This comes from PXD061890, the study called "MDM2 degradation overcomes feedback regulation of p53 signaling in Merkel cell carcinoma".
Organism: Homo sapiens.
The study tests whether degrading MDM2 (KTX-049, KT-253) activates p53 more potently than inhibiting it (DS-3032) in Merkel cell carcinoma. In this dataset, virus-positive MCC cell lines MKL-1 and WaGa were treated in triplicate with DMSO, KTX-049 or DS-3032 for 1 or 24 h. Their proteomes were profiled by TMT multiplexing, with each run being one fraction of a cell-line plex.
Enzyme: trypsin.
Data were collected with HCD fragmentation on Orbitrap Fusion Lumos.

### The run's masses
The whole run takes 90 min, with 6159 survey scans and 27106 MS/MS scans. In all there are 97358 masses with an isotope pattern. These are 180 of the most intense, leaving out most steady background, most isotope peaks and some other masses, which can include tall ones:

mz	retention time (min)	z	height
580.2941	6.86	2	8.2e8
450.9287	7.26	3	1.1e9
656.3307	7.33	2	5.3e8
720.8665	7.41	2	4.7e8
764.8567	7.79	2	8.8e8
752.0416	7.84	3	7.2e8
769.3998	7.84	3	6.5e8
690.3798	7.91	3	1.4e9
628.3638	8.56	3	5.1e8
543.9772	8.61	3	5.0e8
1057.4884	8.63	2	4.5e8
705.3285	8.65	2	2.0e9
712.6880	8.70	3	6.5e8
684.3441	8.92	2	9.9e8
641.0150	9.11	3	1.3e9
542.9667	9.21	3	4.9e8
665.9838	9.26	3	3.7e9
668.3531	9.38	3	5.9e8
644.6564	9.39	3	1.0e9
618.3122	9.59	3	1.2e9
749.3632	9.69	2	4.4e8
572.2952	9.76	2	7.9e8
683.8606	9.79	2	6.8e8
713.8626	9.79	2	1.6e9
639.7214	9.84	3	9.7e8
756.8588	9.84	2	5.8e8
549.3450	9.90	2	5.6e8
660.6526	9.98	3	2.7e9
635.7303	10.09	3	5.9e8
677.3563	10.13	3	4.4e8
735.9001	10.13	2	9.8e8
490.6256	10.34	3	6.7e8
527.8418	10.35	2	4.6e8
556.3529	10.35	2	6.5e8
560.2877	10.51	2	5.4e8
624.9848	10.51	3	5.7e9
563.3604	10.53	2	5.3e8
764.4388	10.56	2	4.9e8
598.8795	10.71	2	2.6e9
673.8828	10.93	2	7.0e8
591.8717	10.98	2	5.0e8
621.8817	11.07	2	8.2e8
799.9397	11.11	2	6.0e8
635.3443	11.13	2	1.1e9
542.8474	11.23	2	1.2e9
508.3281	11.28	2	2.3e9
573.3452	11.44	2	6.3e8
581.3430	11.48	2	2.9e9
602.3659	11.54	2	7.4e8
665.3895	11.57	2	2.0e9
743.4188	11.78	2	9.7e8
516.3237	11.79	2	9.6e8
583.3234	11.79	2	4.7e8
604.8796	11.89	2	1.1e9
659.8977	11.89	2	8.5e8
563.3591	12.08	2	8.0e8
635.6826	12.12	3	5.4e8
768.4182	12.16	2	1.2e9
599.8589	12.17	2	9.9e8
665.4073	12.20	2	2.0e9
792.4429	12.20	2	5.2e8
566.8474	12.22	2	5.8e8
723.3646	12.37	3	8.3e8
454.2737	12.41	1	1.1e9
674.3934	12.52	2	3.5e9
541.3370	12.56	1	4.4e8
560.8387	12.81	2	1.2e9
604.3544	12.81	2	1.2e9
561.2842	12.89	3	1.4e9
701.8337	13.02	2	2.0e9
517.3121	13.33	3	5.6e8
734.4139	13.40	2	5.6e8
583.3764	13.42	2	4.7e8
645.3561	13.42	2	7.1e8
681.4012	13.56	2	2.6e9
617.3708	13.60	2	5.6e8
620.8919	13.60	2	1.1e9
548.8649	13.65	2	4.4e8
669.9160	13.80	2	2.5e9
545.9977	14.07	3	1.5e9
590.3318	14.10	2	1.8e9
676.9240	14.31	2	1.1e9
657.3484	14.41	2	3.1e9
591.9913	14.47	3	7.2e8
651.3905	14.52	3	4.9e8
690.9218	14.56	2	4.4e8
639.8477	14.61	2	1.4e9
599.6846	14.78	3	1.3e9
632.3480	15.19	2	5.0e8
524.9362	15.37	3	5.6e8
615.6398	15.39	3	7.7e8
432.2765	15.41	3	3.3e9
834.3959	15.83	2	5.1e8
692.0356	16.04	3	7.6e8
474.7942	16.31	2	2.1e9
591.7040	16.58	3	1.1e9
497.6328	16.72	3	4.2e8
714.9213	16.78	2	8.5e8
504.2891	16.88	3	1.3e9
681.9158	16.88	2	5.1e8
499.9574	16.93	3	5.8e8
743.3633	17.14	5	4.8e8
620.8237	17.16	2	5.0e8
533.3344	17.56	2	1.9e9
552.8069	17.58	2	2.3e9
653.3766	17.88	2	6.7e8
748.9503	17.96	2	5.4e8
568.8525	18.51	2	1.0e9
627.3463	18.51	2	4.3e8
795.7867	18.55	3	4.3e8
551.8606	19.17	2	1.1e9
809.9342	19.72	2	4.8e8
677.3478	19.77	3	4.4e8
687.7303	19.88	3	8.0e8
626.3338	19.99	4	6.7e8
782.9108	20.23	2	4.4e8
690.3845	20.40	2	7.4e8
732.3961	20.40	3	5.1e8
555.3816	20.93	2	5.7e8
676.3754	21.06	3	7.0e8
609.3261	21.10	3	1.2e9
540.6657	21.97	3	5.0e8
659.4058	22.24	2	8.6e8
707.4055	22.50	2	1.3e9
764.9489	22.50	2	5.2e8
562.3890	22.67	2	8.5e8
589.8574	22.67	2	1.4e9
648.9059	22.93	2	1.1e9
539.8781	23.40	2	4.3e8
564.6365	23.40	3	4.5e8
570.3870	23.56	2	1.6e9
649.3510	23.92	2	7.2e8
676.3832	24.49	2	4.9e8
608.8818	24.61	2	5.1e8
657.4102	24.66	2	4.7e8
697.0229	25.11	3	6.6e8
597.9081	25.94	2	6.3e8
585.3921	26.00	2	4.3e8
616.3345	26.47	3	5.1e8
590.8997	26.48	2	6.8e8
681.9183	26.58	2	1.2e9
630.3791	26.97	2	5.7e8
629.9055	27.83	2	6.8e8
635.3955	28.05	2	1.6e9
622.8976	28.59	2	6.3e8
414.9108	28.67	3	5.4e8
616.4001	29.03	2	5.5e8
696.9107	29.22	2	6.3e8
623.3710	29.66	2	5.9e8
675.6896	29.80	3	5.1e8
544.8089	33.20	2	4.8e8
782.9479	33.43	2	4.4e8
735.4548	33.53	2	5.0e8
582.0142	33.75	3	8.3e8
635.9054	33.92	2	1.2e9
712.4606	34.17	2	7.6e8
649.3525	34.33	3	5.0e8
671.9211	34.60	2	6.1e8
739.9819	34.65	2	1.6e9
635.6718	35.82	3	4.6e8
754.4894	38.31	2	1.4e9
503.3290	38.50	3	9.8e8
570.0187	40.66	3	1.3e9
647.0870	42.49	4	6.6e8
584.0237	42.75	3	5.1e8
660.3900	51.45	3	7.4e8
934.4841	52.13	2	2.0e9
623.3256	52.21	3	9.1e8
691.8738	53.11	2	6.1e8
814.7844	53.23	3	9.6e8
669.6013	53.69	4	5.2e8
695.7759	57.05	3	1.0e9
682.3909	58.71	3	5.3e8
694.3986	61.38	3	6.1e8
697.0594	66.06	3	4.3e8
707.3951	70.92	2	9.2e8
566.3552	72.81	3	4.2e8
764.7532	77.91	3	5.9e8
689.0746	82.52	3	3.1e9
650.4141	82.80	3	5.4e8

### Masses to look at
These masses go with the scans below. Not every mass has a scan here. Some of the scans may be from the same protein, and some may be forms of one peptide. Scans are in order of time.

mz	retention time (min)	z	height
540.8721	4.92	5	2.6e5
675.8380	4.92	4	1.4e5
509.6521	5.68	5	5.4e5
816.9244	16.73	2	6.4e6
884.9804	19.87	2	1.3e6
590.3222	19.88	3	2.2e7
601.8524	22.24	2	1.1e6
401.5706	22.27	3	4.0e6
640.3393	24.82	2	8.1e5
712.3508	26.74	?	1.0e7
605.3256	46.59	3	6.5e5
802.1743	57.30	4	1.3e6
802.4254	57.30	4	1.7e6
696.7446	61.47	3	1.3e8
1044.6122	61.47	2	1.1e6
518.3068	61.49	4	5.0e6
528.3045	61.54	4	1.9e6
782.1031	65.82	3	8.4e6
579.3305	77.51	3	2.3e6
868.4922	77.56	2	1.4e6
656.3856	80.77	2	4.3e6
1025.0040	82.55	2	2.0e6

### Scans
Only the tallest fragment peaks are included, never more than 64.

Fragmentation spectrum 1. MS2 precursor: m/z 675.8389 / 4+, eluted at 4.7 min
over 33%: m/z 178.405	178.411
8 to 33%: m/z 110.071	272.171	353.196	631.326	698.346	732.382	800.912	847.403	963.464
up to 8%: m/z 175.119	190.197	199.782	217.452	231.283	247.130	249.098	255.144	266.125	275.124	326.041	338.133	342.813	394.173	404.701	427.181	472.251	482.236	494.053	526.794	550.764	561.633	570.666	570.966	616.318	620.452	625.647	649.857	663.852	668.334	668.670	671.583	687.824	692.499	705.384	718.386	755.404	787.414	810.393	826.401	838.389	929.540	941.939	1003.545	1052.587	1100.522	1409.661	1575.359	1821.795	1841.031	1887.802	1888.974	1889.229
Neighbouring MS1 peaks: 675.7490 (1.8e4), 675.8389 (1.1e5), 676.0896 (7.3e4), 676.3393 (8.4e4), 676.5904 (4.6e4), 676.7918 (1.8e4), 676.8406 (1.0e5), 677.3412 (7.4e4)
Peak labels: 175.119 [y1], 272.171 [y2], 472.251 [y4], 698.346 [y6], 826.401 [y7], 963.464 [y8], 482.236 [y8^2], 1100.522 [y9], 550.764 [y9^2], 687.824 [y11^2], 941.939 [y15^2], 705.384 [b3], 353.196 [b3^2], 1052.587 [b6], 526.794 [b6^2], 663.852 [b8^2], 732.382 [b9^2], 800.912 [b10^2], 625.647 [b12^3], 668.334 [b13^3], 810.393 [b17^3], 255.144 [y2-NH3], 404.701 [y7-H2O^2], 671.583 [prec-NH3^4], 247.130 [int(HH-CO)], 266.125 [int(HQ)], 275.124 [int(HH)], 427.181 [int(PEAE)], 110.071 [H immonium], 668.670 [b13^3 isotope]
Plausible peptides:
1. [+304.2071]-REDLPHHHHHHHQPEAEPR: 99%
Protein: Coiled-coil domain-containing glutamate-rich protein 2 (CCER2, I3L3R5)

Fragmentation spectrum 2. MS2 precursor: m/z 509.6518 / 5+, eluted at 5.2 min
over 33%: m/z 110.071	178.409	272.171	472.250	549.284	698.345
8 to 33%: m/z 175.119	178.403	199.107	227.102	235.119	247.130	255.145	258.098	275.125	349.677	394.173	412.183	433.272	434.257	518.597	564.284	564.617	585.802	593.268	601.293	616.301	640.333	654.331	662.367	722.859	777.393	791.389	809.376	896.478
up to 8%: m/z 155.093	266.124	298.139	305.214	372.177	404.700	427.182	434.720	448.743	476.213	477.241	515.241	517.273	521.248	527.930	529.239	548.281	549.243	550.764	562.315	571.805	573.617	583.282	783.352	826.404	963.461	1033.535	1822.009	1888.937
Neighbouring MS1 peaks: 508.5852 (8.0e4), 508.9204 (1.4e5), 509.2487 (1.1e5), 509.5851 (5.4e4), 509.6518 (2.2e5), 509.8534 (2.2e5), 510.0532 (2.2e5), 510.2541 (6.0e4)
Against scan 1, this peptide measures about 156.10 Da lighter. Recurring here: that scan's y1, y2, y4, y6, y7, y8 and y9^2. Moved by the same mass, divided by the ion's charge: that scan's b3 to 549.284 (b2 here), b6 to 896.478 (b5 here), b6^2 to 448.743 (b5^2 here), b8^2 to 585.802 (b7^2 here), b9^2 to 654.331 (b8^2 here).
Peak labels: 175.119 [y1], 272.171 [y2], 472.250 [y4], 601.293 [y5], 698.345 [y6], 349.677 [y6^2], 826.404 [y7], 963.461 [y8], 550.764 [y9^2], 434.257 [b1], 549.284 [b2], 662.367 [b3], 896.478 [b5], 448.743 [b5^2], 1033.535 [b6], 517.273 [b6^2], 585.802 [b7^2], 654.331 [b8^2], 722.859 [b9^2], 791.389 [b10^2], 527.930 [b10^3], 573.617 [b11^3], 616.301 [b12^3], 255.145 [y2-NH3], 583.282 [y5-H2O], 809.376 [y7-NH3], 404.700 [y7-H2O^2], 199.107 [int(PE-CO)], 227.102 [int(PE)], 235.119 [int(PH)], 247.130 [int(HH-CO)], 266.124 [int(HQ)], 275.125 [int(HH)], 298.139 [int(PEA)], 372.177 [int(PHH)], 412.183 [int(HHH)], 427.182 [int(PEAE)], 549.243 [int(HHHH)], 783.352 [int(PHHHHH)], 110.071 [H immonium], 305.214 [whole tag]
Plausible peptides:
1. [+304.2071]-EDLPHHHHHHHQPEAEPR: 99%
Protein: Coiled-coil domain-containing glutamate-rich protein 2 (CCER2, I3L3R5)

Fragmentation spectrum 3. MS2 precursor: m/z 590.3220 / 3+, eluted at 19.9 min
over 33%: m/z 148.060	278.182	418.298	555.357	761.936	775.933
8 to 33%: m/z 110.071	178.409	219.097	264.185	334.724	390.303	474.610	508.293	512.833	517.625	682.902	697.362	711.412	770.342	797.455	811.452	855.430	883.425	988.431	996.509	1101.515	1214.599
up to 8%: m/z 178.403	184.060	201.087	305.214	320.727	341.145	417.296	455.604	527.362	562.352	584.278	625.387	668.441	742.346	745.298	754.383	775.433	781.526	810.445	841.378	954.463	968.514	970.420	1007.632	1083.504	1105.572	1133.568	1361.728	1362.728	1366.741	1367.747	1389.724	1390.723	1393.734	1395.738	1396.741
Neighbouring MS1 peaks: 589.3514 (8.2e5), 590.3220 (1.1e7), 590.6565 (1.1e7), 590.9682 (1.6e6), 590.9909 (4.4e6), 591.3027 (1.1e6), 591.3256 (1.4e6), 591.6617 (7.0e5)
Peak labels: 148.060 [y1], 219.097 [y2], 745.298 [y7], 988.431 [y9], 1101.515 [y10], 1214.599 [y11], 418.298 [b1], 555.357 [b2], 278.182 [b2^2], 668.441 [b3], 334.724 [b3^2], 781.526 [b4], 512.833 [b6^2], 625.387 [b8^2], 682.902 [b9^2], 711.412 [b10^2], 775.933 [b11^2], 811.452 [b12^2], 201.087 [y2-H2O], 970.420 [y9-H2O], 1083.504 [y10-H2O], 1007.632 [b6-NH3], 390.303 [a1], 527.362 [a2], 341.145 [int(PQD)], 110.071 [H immonium], 305.214 [whole tag]
Plausible peptides:
1. [+304.2071]-LHLLSRPQDGEAE: 99%
Protein: Nurim (NRM, Q8IXM6)

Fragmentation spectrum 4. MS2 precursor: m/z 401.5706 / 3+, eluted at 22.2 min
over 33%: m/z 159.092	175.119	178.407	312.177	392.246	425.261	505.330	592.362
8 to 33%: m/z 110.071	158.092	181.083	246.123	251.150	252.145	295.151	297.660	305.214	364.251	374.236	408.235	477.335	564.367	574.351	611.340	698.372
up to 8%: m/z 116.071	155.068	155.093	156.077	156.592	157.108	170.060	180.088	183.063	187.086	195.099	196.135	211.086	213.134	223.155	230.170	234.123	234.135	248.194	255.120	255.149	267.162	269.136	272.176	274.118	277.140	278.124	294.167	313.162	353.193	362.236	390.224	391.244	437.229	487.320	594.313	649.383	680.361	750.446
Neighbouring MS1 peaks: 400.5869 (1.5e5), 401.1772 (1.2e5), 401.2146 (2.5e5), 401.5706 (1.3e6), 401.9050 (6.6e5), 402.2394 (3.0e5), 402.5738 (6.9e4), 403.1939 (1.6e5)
Peak labels: 175.119 [y1], 312.177 [y2], 156.592 [y2^2], 425.261 [y3], 213.134 [y3^2], 611.340 [y4], 698.372 [y5], 392.246 [b1], 505.330 [b2], 592.362 [b3], 157.108 [y1-H2O], 158.092 [y1-NH3], 294.167 [y2-H2O], 295.151 [y2-NH3], 408.235 [y3-NH3], 594.313 [y4-NH3], 297.660 [y4-NH3^2], 680.361 [y5-H2O], 487.320 [b2-H2O], 574.351 [b3-H2O], 364.251 [a1], 477.335 [a2], 564.367 [a3], 223.155 [int(LH-CO)], 246.123 [int(SW-CO)], 251.150 [int(LH)], 274.118 [int(SW)], 437.229 [int(WLH)], 110.071 [H immonium], 159.092 [W immonium], 305.214 [whole tag]
Plausible peptides:
1. [+304.2071]-SLSWLHR: 99%
Protein: Gem-associated protein 4 (GEMIN4, P57678)

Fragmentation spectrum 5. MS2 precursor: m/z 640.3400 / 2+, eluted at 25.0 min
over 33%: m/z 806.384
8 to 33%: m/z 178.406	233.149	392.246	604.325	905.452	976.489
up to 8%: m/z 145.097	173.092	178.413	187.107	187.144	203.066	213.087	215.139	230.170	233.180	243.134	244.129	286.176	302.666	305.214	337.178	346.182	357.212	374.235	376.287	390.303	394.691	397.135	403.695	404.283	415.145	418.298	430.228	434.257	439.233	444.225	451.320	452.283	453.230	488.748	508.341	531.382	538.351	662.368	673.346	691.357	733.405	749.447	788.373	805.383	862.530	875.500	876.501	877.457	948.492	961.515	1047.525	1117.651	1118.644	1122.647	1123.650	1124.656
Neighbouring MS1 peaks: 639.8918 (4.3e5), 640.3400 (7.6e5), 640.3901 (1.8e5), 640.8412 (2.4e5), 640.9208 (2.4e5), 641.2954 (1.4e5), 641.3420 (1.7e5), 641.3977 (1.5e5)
Peak labels: 233.149 [y2], 392.246 [b1], 604.325 [b3], 691.357 [b4], 806.384 [b5], 905.452 [b6], 976.489 [b7], 1047.525 [b8], 215.139 [y2-H2O], 286.176 [y3-H2O], 357.212 [y4-H2O], 673.346 [b4-H2O], 788.373 [b5-H2O], 877.457 [a6], 948.492 [a7], 145.097 [int(AT-CO)], 173.092 [int(AT)], 203.066 [int(DS)], 213.087 [int(PD)], 244.129 [int(AAT)], 415.145 [int(PDSD)], 305.214 [whole tag]
Plausible peptides:
1. [+304.2071]-SPDSDVAATL: 99%
Protein: Eukaryotic translation initiation factor 5B (EIF5B, O60841)

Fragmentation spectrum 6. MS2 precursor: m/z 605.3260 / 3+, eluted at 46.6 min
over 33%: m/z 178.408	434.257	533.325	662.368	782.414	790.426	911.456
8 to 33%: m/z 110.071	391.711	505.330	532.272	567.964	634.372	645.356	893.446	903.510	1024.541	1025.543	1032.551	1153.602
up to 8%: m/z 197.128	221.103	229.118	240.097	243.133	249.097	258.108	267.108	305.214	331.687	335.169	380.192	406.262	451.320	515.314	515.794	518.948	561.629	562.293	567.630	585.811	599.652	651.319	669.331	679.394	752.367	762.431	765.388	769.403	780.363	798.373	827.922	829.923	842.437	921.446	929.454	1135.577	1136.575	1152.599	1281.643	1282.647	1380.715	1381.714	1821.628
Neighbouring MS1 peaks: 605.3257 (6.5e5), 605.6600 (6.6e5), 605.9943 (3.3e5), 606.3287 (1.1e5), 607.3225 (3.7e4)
Peak labels: 532.272 [y4], 645.356 [y5], 782.414 [y6], 391.711 [y6^2], 911.456 [y7], 1024.541 [y8], 1152.599 [y9], 1281.643 [y10], 1380.715 [y11], 434.257 [b1], 533.325 [b2], 662.368 [b3], 790.426 [b4], 903.510 [b5], 1032.551 [b6], 243.133 [y2-H2O], 765.388 [y6-NH3], 893.446 [y7-H2O], 1135.577 [y9-NH3], 515.314 [b2-H2O], 406.262 [a1], 505.330 [a2], 634.372 [a3], 762.431 [a4], 599.652 [prec-NH3^3], 229.118 [int(VE)], 240.097 [int(EQ-H2O)], 249.097 [int(EH-H2O)], 258.108 [int(EQ)], 267.108 [int(EH)], 380.192 [int(LEH)], 110.071 [H immonium], 305.214 [whole tag], 1025.543 [y8 isotope], 1136.575 [y9-NH3 isotope], 1282.647 [y10 isotope], 1381.714 [y11 isotope]
Plausible peptides:
1. [+304.2071]-EVEQLEHLRDEL: 99%
Protein: Coiled-coil domain-containing glutamate-rich protein 2 (CCER2, I3L3R5)

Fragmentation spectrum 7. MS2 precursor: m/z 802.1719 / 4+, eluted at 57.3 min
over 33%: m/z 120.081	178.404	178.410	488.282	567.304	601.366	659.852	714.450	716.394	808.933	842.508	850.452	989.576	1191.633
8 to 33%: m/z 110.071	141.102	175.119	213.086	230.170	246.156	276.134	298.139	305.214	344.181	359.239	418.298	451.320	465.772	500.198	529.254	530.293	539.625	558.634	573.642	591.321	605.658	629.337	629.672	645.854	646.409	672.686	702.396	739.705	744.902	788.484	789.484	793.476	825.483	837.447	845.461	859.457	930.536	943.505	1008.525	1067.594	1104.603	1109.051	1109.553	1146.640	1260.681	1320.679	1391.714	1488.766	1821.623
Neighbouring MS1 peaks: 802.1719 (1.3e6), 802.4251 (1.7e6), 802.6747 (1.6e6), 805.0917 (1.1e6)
Peak labels: 175.119 [y1], 246.156 [y2], 359.239 [y3], 488.282 [y4], 601.366 [y5], 714.450 [y6], 842.508 [y7], 989.576 [y8], 1104.603 [y9], 1191.633 [y10], 1320.679 [y11], 1391.714 [y12], 1488.766 [y13], 418.298 [b1], 646.409 [b3], 793.476 [b4], 930.536 [b5], 465.772 [b5^2], 1067.594 [b6], 591.321 [b7^2], 659.852 [b8^2], 716.394 [b9^2], 744.902 [b10^2], 808.933 [b11^2], 539.625 [b11^3], 859.457 [b12^2], 605.658 [b13^3], 943.505 [b14^2], 629.337 [b14^3], 1109.051 [b17^2], 739.705 [b17^3], 825.483 [y7-NH3], 850.452 [b12-H2O^2], 276.134 [int(FQ)], 298.139 [int(PAE)], 500.198 [int(PAESD)], 110.071 [H immonium], 120.081 [F immonium], 305.214 [whole tag], 629.672 [b14^3 isotope], 1109.553 [b17^2 isotope]
Plausible peptides:
1. [+304.2071]-IVEFHHNHIGQTPAESDFQLLEIAR: 99%
Protein: FERM, ARHGEF and pleckstrin domain-containing protein 1 (FARP1, Q9Y4F1)

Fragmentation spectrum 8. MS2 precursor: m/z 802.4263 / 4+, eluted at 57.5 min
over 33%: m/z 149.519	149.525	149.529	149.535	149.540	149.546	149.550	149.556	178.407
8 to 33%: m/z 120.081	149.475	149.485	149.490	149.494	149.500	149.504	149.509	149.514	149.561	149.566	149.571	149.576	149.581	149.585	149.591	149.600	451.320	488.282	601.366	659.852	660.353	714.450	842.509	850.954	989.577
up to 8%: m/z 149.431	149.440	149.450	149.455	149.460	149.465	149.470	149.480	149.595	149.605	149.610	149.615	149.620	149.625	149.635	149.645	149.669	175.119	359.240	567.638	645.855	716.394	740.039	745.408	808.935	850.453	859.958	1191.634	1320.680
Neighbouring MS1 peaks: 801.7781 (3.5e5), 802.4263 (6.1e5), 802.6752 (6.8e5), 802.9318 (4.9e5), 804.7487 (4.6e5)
Peak labels: 175.119 [y1], 359.240 [y3], 488.282 [y4], 601.366 [y5], 714.450 [y6], 842.509 [y7], 989.577 [y8], 1191.634 [y10], 1320.680 [y11], 659.852 [b8^2], 716.394 [b9^2], 808.935 [b11^2], 850.453 [b12-H2O^2], 120.081 [F immonium], 660.353 [b8^2 isotope], 850.954 [b12-H2O^2 isotope]
Plausible peptides:
1. [+304.2071]-IVEFHHNHIGQTPAESDFQLLEIAR picked at isotope +1: 90%
Protein: FERM, ARHGEF and pleckstrin domain-containing protein 1 (FARP1, Q9Y4F1)

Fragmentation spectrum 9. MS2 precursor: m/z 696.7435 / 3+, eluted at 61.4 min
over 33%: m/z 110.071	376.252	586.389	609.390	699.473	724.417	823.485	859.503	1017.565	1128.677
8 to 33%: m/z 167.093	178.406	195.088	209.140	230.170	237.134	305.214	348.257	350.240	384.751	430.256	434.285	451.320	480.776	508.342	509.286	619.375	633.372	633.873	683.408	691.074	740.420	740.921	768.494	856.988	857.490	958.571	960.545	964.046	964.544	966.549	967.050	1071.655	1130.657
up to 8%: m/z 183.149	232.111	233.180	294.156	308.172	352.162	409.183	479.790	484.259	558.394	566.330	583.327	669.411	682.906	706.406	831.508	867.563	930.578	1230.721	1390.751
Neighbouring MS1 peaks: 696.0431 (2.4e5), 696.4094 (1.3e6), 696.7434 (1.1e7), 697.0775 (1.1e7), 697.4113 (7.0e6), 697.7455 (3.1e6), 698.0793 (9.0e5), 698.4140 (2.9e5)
Peak labels: 451.320 [y1], 508.342 [y2], 609.390 [y3], 724.417 [y4], 823.485 [y5], 960.545 [y6], 480.776 [y6^2], 1017.565 [y7], 509.286 [y7^2], 1130.657 [y8], 856.988 [y13^2], 376.252 [b1], 586.389 [b3], 699.473 [b4], 859.503 [b5], 958.571 [b6], 1071.655 [b7], 1128.677 [b8], 633.372 [b9^2], 682.906 [b10^2], 740.420 [b11^2], 706.406 [y4-H2O], 348.257 [a1], 558.394 [a3], 831.508 [a5], 930.578 [a6], 691.074 [prec-NH3^3], 167.093 [int(GH-CO)], 195.088 [int(GH)], 209.140 [int(HV-CO)], 237.134 [int(HV)], 294.156 [int(GHV)], 308.172 [int(LGH)], 352.162 [int(HVD)], 409.183 [int(GHVD)], 484.259 [int(PIIC[+57.0215])], 583.327 [int(PIIC[+57.0215]V)], 110.071 [H immonium], 305.214 [whole tag], 633.873 [b9^2 isotope], 683.408 [b10^2 isotope], 740.921 [b11^2 isotope]
Plausible peptides:
1. [+304.2071]-APIIC[+57.0215]VLGHVDTGK[+304.2071]: 99%
Protein: Eukaryotic translation initiation factor 5B (EIF5B, O60841)

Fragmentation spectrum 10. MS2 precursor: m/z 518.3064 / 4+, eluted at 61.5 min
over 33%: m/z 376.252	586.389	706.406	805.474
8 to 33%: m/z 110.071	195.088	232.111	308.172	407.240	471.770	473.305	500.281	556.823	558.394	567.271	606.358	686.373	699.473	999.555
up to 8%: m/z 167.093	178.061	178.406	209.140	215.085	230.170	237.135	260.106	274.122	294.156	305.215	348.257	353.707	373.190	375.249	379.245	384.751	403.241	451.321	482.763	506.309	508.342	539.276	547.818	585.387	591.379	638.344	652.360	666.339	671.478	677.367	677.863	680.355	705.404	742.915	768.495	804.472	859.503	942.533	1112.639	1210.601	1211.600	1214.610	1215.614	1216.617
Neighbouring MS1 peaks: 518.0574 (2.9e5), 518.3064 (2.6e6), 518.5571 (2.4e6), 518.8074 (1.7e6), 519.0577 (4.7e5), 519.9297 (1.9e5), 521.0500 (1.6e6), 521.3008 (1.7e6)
Against scan 9, the neutral mass is about 18.01 Da lighter. The peaks in common include that scan's b1, b3, b4, b5, y1 and y2. Shifted by that mass, divided by the ion's charge: that scan's y3 to 591.379, y4 to 706.406, y5 to 805.474, y6 to 942.533, y6^2 to 471.770.
Peak labels: 451.321 [y1], 508.342 [y2], 591.379 [y3], 706.406 [y4], 353.707 [y4^2], 805.474 [y5], 403.241 [y5^2], 942.533 [y6], 471.770 [y6^2], 999.555 [y7], 500.281 [y7^2], 1112.639 [y8], 556.823 [y8^2], 606.358 [y9^2], 686.373 [y10^2], 742.915 [y11^2], 376.252 [b1], 473.305 [b2], 586.389 [b3], 699.473 [b4], 859.503 [b5], 547.818 [y8-H2O^2], 677.367 [y10-H2O^2], 677.863 [y10-NH3^2], 348.257 [a1], 558.394 [a3], 671.478 [a4], 167.093 [int(GH-CO)], 195.088 [int(GH)], 209.140 [int(HV-CO)], 232.111 [int(C[+57.0215]V-CO)], 237.135 [int(HV)], 260.106 [int(C[+57.0215]V)], 274.122 [int(IC[+57.0215])], 294.156 [int(GHV)], 308.172 [int(LGH)], 373.190 [int(IC[+57.0215]V)], 407.240 [int(VLGH)], 110.071 [H immonium], 305.215 [whole tag]
Plausible peptides:
1. [+304.2071]-APIIC[+57.0215]VLGHVDT[-18.0106]GK[+304.2071]: 70%
2. [+304.2071]-APIIC[+57.0215]VLGHVD[-18.0106]TGK[+304.2071]: 15%
Positional isomers that this scan does not fully resolve.
Protein: Eukaryotic translation initiation factor 5B (EIF5B, O60841)

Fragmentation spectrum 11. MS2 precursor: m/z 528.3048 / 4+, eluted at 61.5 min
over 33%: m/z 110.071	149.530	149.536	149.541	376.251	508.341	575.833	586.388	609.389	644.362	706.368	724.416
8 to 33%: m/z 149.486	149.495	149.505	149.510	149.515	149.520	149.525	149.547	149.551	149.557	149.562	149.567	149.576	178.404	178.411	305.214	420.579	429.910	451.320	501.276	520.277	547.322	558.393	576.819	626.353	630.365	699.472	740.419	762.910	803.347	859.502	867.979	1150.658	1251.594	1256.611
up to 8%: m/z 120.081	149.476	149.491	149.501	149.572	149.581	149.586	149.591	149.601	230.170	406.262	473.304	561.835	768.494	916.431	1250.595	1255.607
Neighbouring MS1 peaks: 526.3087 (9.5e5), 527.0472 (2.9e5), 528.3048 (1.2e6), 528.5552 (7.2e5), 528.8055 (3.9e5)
Peak labels: none
Plausible peptides: no reliable match

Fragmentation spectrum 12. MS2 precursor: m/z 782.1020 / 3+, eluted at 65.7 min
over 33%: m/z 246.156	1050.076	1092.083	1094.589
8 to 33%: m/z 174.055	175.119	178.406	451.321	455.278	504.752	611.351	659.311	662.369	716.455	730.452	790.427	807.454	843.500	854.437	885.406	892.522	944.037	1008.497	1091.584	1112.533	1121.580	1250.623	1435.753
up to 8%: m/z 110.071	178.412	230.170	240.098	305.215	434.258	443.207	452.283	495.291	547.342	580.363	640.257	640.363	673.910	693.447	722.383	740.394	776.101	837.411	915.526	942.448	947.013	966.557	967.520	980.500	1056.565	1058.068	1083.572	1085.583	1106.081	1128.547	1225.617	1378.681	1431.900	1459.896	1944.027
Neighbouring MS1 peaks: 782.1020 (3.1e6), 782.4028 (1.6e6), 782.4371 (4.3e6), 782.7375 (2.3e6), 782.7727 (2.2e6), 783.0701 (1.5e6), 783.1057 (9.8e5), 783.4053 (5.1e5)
Peak labels: 175.119 [y1], 246.156 [y2], 659.311 [y7], 885.406 [y9], 443.207 [y9^2], 1112.533 [y12], 1225.617 [y13], 1435.753 [y15], 947.013 [y19^2], 452.283 [b1], 640.363 [b3], 455.278 [b5^2], 673.910 [b10^2], 1459.896 [b11], 730.452 [b11^2], 843.500 [b13^2], 915.526 [b15^2], 944.037 [b16^2], 1050.076 [b18^2], 892.522 [b5-NH3], 495.291 [b6-NH3^2], 1431.900 [a11], 776.101 [prec-H2O^3], 305.215 [whole tag]
Plausible peptides:
1. [+304.2071]-FTSLRPLLGGIPESGGPDAR: 99%
Protein: Nurim (NRM, Q8IXM6)

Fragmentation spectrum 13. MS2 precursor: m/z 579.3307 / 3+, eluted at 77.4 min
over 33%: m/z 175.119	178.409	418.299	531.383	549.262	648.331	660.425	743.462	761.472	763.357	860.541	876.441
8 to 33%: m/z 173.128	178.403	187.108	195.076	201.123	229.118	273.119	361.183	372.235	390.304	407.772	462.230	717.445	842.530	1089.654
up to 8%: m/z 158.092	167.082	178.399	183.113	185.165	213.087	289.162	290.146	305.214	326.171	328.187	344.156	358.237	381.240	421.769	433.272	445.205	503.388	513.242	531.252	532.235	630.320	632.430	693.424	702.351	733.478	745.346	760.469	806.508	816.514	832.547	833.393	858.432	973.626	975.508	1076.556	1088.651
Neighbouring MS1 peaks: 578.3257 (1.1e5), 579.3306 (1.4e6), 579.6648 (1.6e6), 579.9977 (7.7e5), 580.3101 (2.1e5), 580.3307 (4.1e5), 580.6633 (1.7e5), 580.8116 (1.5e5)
Peak labels: 175.119 [y1], 290.146 [y2], 361.183 [y3], 462.230 [y4], 549.262 [y5], 648.331 [y6], 763.357 [y7], 876.441 [y8], 975.508 [y9], 1076.556 [y10], 418.299 [b1], 531.383 [b2], 660.425 [b3], 761.472 [b4], 860.541 [b5], 973.626 [b6], 1088.651 [b7], 158.092 [y1-NH3], 273.119 [y2-NH3], 344.156 [y3-NH3], 445.205 [y4-NH3], 531.252 [y5-H2O], 532.235 [y5-NH3], 630.320 [y6-H2O], 745.346 [y7-H2O], 858.432 [y8-H2O], 743.462 [b4-H2O], 842.530 [b5-H2O], 390.304 [a1], 503.388 [a2], 632.430 [a3], 733.478 [a4], 832.547 [a5], 173.128 [int(TV-CO)], 183.113 [int(TV-H2O)], 187.108 [int(VS)], 201.123 [int(TV)], 229.118 [int(ID)], 328.187 [int(VID)], 305.214 [whole tag], 1089.654 [b7 isotope]
Plausible peptides:
1. [+304.2071]-LLETVIDVSTADR: 99%
Protein: Gem-associated protein 4 (GEMIN4, P57678)

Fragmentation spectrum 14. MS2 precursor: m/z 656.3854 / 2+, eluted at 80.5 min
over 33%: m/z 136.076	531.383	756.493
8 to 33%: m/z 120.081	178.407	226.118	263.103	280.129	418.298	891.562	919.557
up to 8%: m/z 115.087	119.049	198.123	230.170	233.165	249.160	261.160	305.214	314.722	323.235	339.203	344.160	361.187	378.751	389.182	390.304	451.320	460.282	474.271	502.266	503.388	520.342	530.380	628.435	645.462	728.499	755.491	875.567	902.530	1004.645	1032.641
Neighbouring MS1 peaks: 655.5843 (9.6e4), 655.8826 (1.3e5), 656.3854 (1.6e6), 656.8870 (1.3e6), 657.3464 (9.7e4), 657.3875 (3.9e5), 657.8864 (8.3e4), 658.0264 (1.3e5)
Peak labels: 280.129 [y2], 418.298 [b1], 531.383 [b2], 628.435 [b3], 756.493 [b4], 919.557 [b5], 1032.641 [b6], 263.103 [y2-NH3], 902.530 [b5-NH3], 390.304 [a1], 503.388 [a2], 728.499 [a4], 891.562 [a5], 1004.645 [a6], 198.123 [int(PQ-CO)], 226.118 [int(PQ)], 233.165 [int(IF-CO)], 261.160 [int(IF)], 339.203 [int(LPQ)], 389.182 [int(PQY)], 502.266 [int(LPQY)], 120.081 [F immonium], 136.076 [Y immonium], 305.214 [whole tag]
Plausible peptides:
1. [+304.2071]-ILPQYIFN: 99%
Protein: Eukaryotic translation initiation factor 5B (EIF5B, O60841)

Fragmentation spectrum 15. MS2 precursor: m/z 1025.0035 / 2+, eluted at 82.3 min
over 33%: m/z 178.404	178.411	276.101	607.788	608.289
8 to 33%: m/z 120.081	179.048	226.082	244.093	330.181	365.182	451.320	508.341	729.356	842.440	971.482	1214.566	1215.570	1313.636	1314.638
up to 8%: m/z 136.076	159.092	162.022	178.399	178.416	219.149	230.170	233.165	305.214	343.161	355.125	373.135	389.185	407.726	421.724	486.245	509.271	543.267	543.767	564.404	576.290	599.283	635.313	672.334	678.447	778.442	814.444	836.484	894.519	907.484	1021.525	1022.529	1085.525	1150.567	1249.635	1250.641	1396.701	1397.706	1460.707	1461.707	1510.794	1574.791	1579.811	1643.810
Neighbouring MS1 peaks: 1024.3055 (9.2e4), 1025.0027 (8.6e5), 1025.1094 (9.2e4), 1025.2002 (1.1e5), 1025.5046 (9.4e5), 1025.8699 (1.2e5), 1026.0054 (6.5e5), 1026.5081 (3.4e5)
Peak labels: 179.048 [y1], 276.101 [y2], 389.185 [y3], 509.271 [b2], 672.334 [b3], 729.356 [b4], 842.440 [b5], 971.482 [b6], 1085.525 [b7], 1214.566 [b8], 1313.636 [b9], 1460.707 [b10], 778.442 [b5-CH4SO], 907.484 [b6-CH4SO], 1021.525 [b7-CH4SO], 1150.567 [b8-CH4SO], 1249.635 [b9-CH4SO], 1396.701 [b10-CH4SO], 814.444 [a5], 343.161 [int(NEV)], 355.125 [int(ENE-H2O)], 373.135 [int(ENE)], 120.081 [F immonium], 136.076 [Y immonium], 305.214 [whole tag], 1022.529 [b7-CH4SO isotope], 1215.570 [b8 isotope], 1250.641 [b9-CH4SO isotope], 1314.638 [b9 isotope]
Plausible peptides:
1. [+304.2071]-GM[+15.9949]YGIENEVFLSLPC[+57.0215]: 99%
Protein: L-lactate dehydrogenase B chain (LDHB, P07195)

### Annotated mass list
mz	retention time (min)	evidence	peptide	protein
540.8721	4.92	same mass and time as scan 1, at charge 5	[+304.2071]-REDLPHHHHHHHQPEAEPR	CCER2
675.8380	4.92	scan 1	[+304.2071]-REDLPHHHHHHHQPEAEPR	CCER2
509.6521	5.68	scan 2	[+304.2071]-EDLPHHHHHHHQPEAEPR	CCER2
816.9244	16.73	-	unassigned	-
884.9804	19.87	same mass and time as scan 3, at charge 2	[+304.2071]-LHLLSRPQDGEAE	NRM
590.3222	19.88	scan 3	[+304.2071]-LHLLSRPQDGEAE	NRM
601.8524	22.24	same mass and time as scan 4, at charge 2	[+304.2071]-SLSWLHR	GEMIN4
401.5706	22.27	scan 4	[+304.2071]-SLSWLHR	GEMIN4
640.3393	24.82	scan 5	[+304.2071]-SPDSDVAATL	EIF5B
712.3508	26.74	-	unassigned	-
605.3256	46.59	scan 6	[+304.2071]-EVEQLEHLRDEL	CCER2
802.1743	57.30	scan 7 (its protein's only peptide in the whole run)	[+304.2071]-IVEFHHNHIGQTPAESDFQLLEIAR	FARP1 (rests on one peptide)
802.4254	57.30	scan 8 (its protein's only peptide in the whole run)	[+304.2071]-IVEFHHNHIGQTPAESDFQLLEIAR picked at isotope +1	FARP1 (rests on one peptide)
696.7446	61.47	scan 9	[+304.2071]-APIIC[+57.0215]VLGHVDTGK[+304.2071]	EIF5B
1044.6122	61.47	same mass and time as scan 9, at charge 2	[+304.2071]-APIIC[+57.0215]VLGHVDTGK[+304.2071]	EIF5B
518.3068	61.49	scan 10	[+304.2071]-APIIC[+57.0215]VLGHVDT[-18.0106]GK[+304.2071] (site uncertain)	EIF5B
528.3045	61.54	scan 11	unassigned	-
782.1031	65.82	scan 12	[+304.2071]-FTSLRPLLGGIPESGGPDAR	NRM
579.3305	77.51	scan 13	[+304.2071]-LLETVIDVSTADR	GEMIN4
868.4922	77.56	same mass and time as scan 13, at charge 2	[+304.2071]-LLETVIDVSTADR	GEMIN4
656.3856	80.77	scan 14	[+304.2071]-ILPQYIFN	EIF5B
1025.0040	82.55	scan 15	[+304.2071]-GM[+15.9949]YGIENEVFLSLPC[+57.0215]	LDHB

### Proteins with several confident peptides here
- Scans 1, 2 and 6: 3 peptides of Coiled-coil domain-containing glutamate-rich protein 2 (CCER2, I3L3R5). These scans cover residues 209-227 and 240-251 of its 266 residues.
- Scans 3 and 12: 2 peptides of Nurim (NRM, Q8IXM6). These scans cover residues 28-47 and 250-262 of its 262 residues.
- Scans 4 and 13: 2 peptides of Gem-associated protein 4 (GEMIN4, P57678). These scans cover residues 457-469 and 755-761 of its 1058 residues.
- Scans 5, 9, 10 and 14: 3 peptides of Eukaryotic translation initiation factor 5B (EIF5B, O60841). These scans cover residues 631-644, 767-776 and 1096-1103 of its 1220 residues.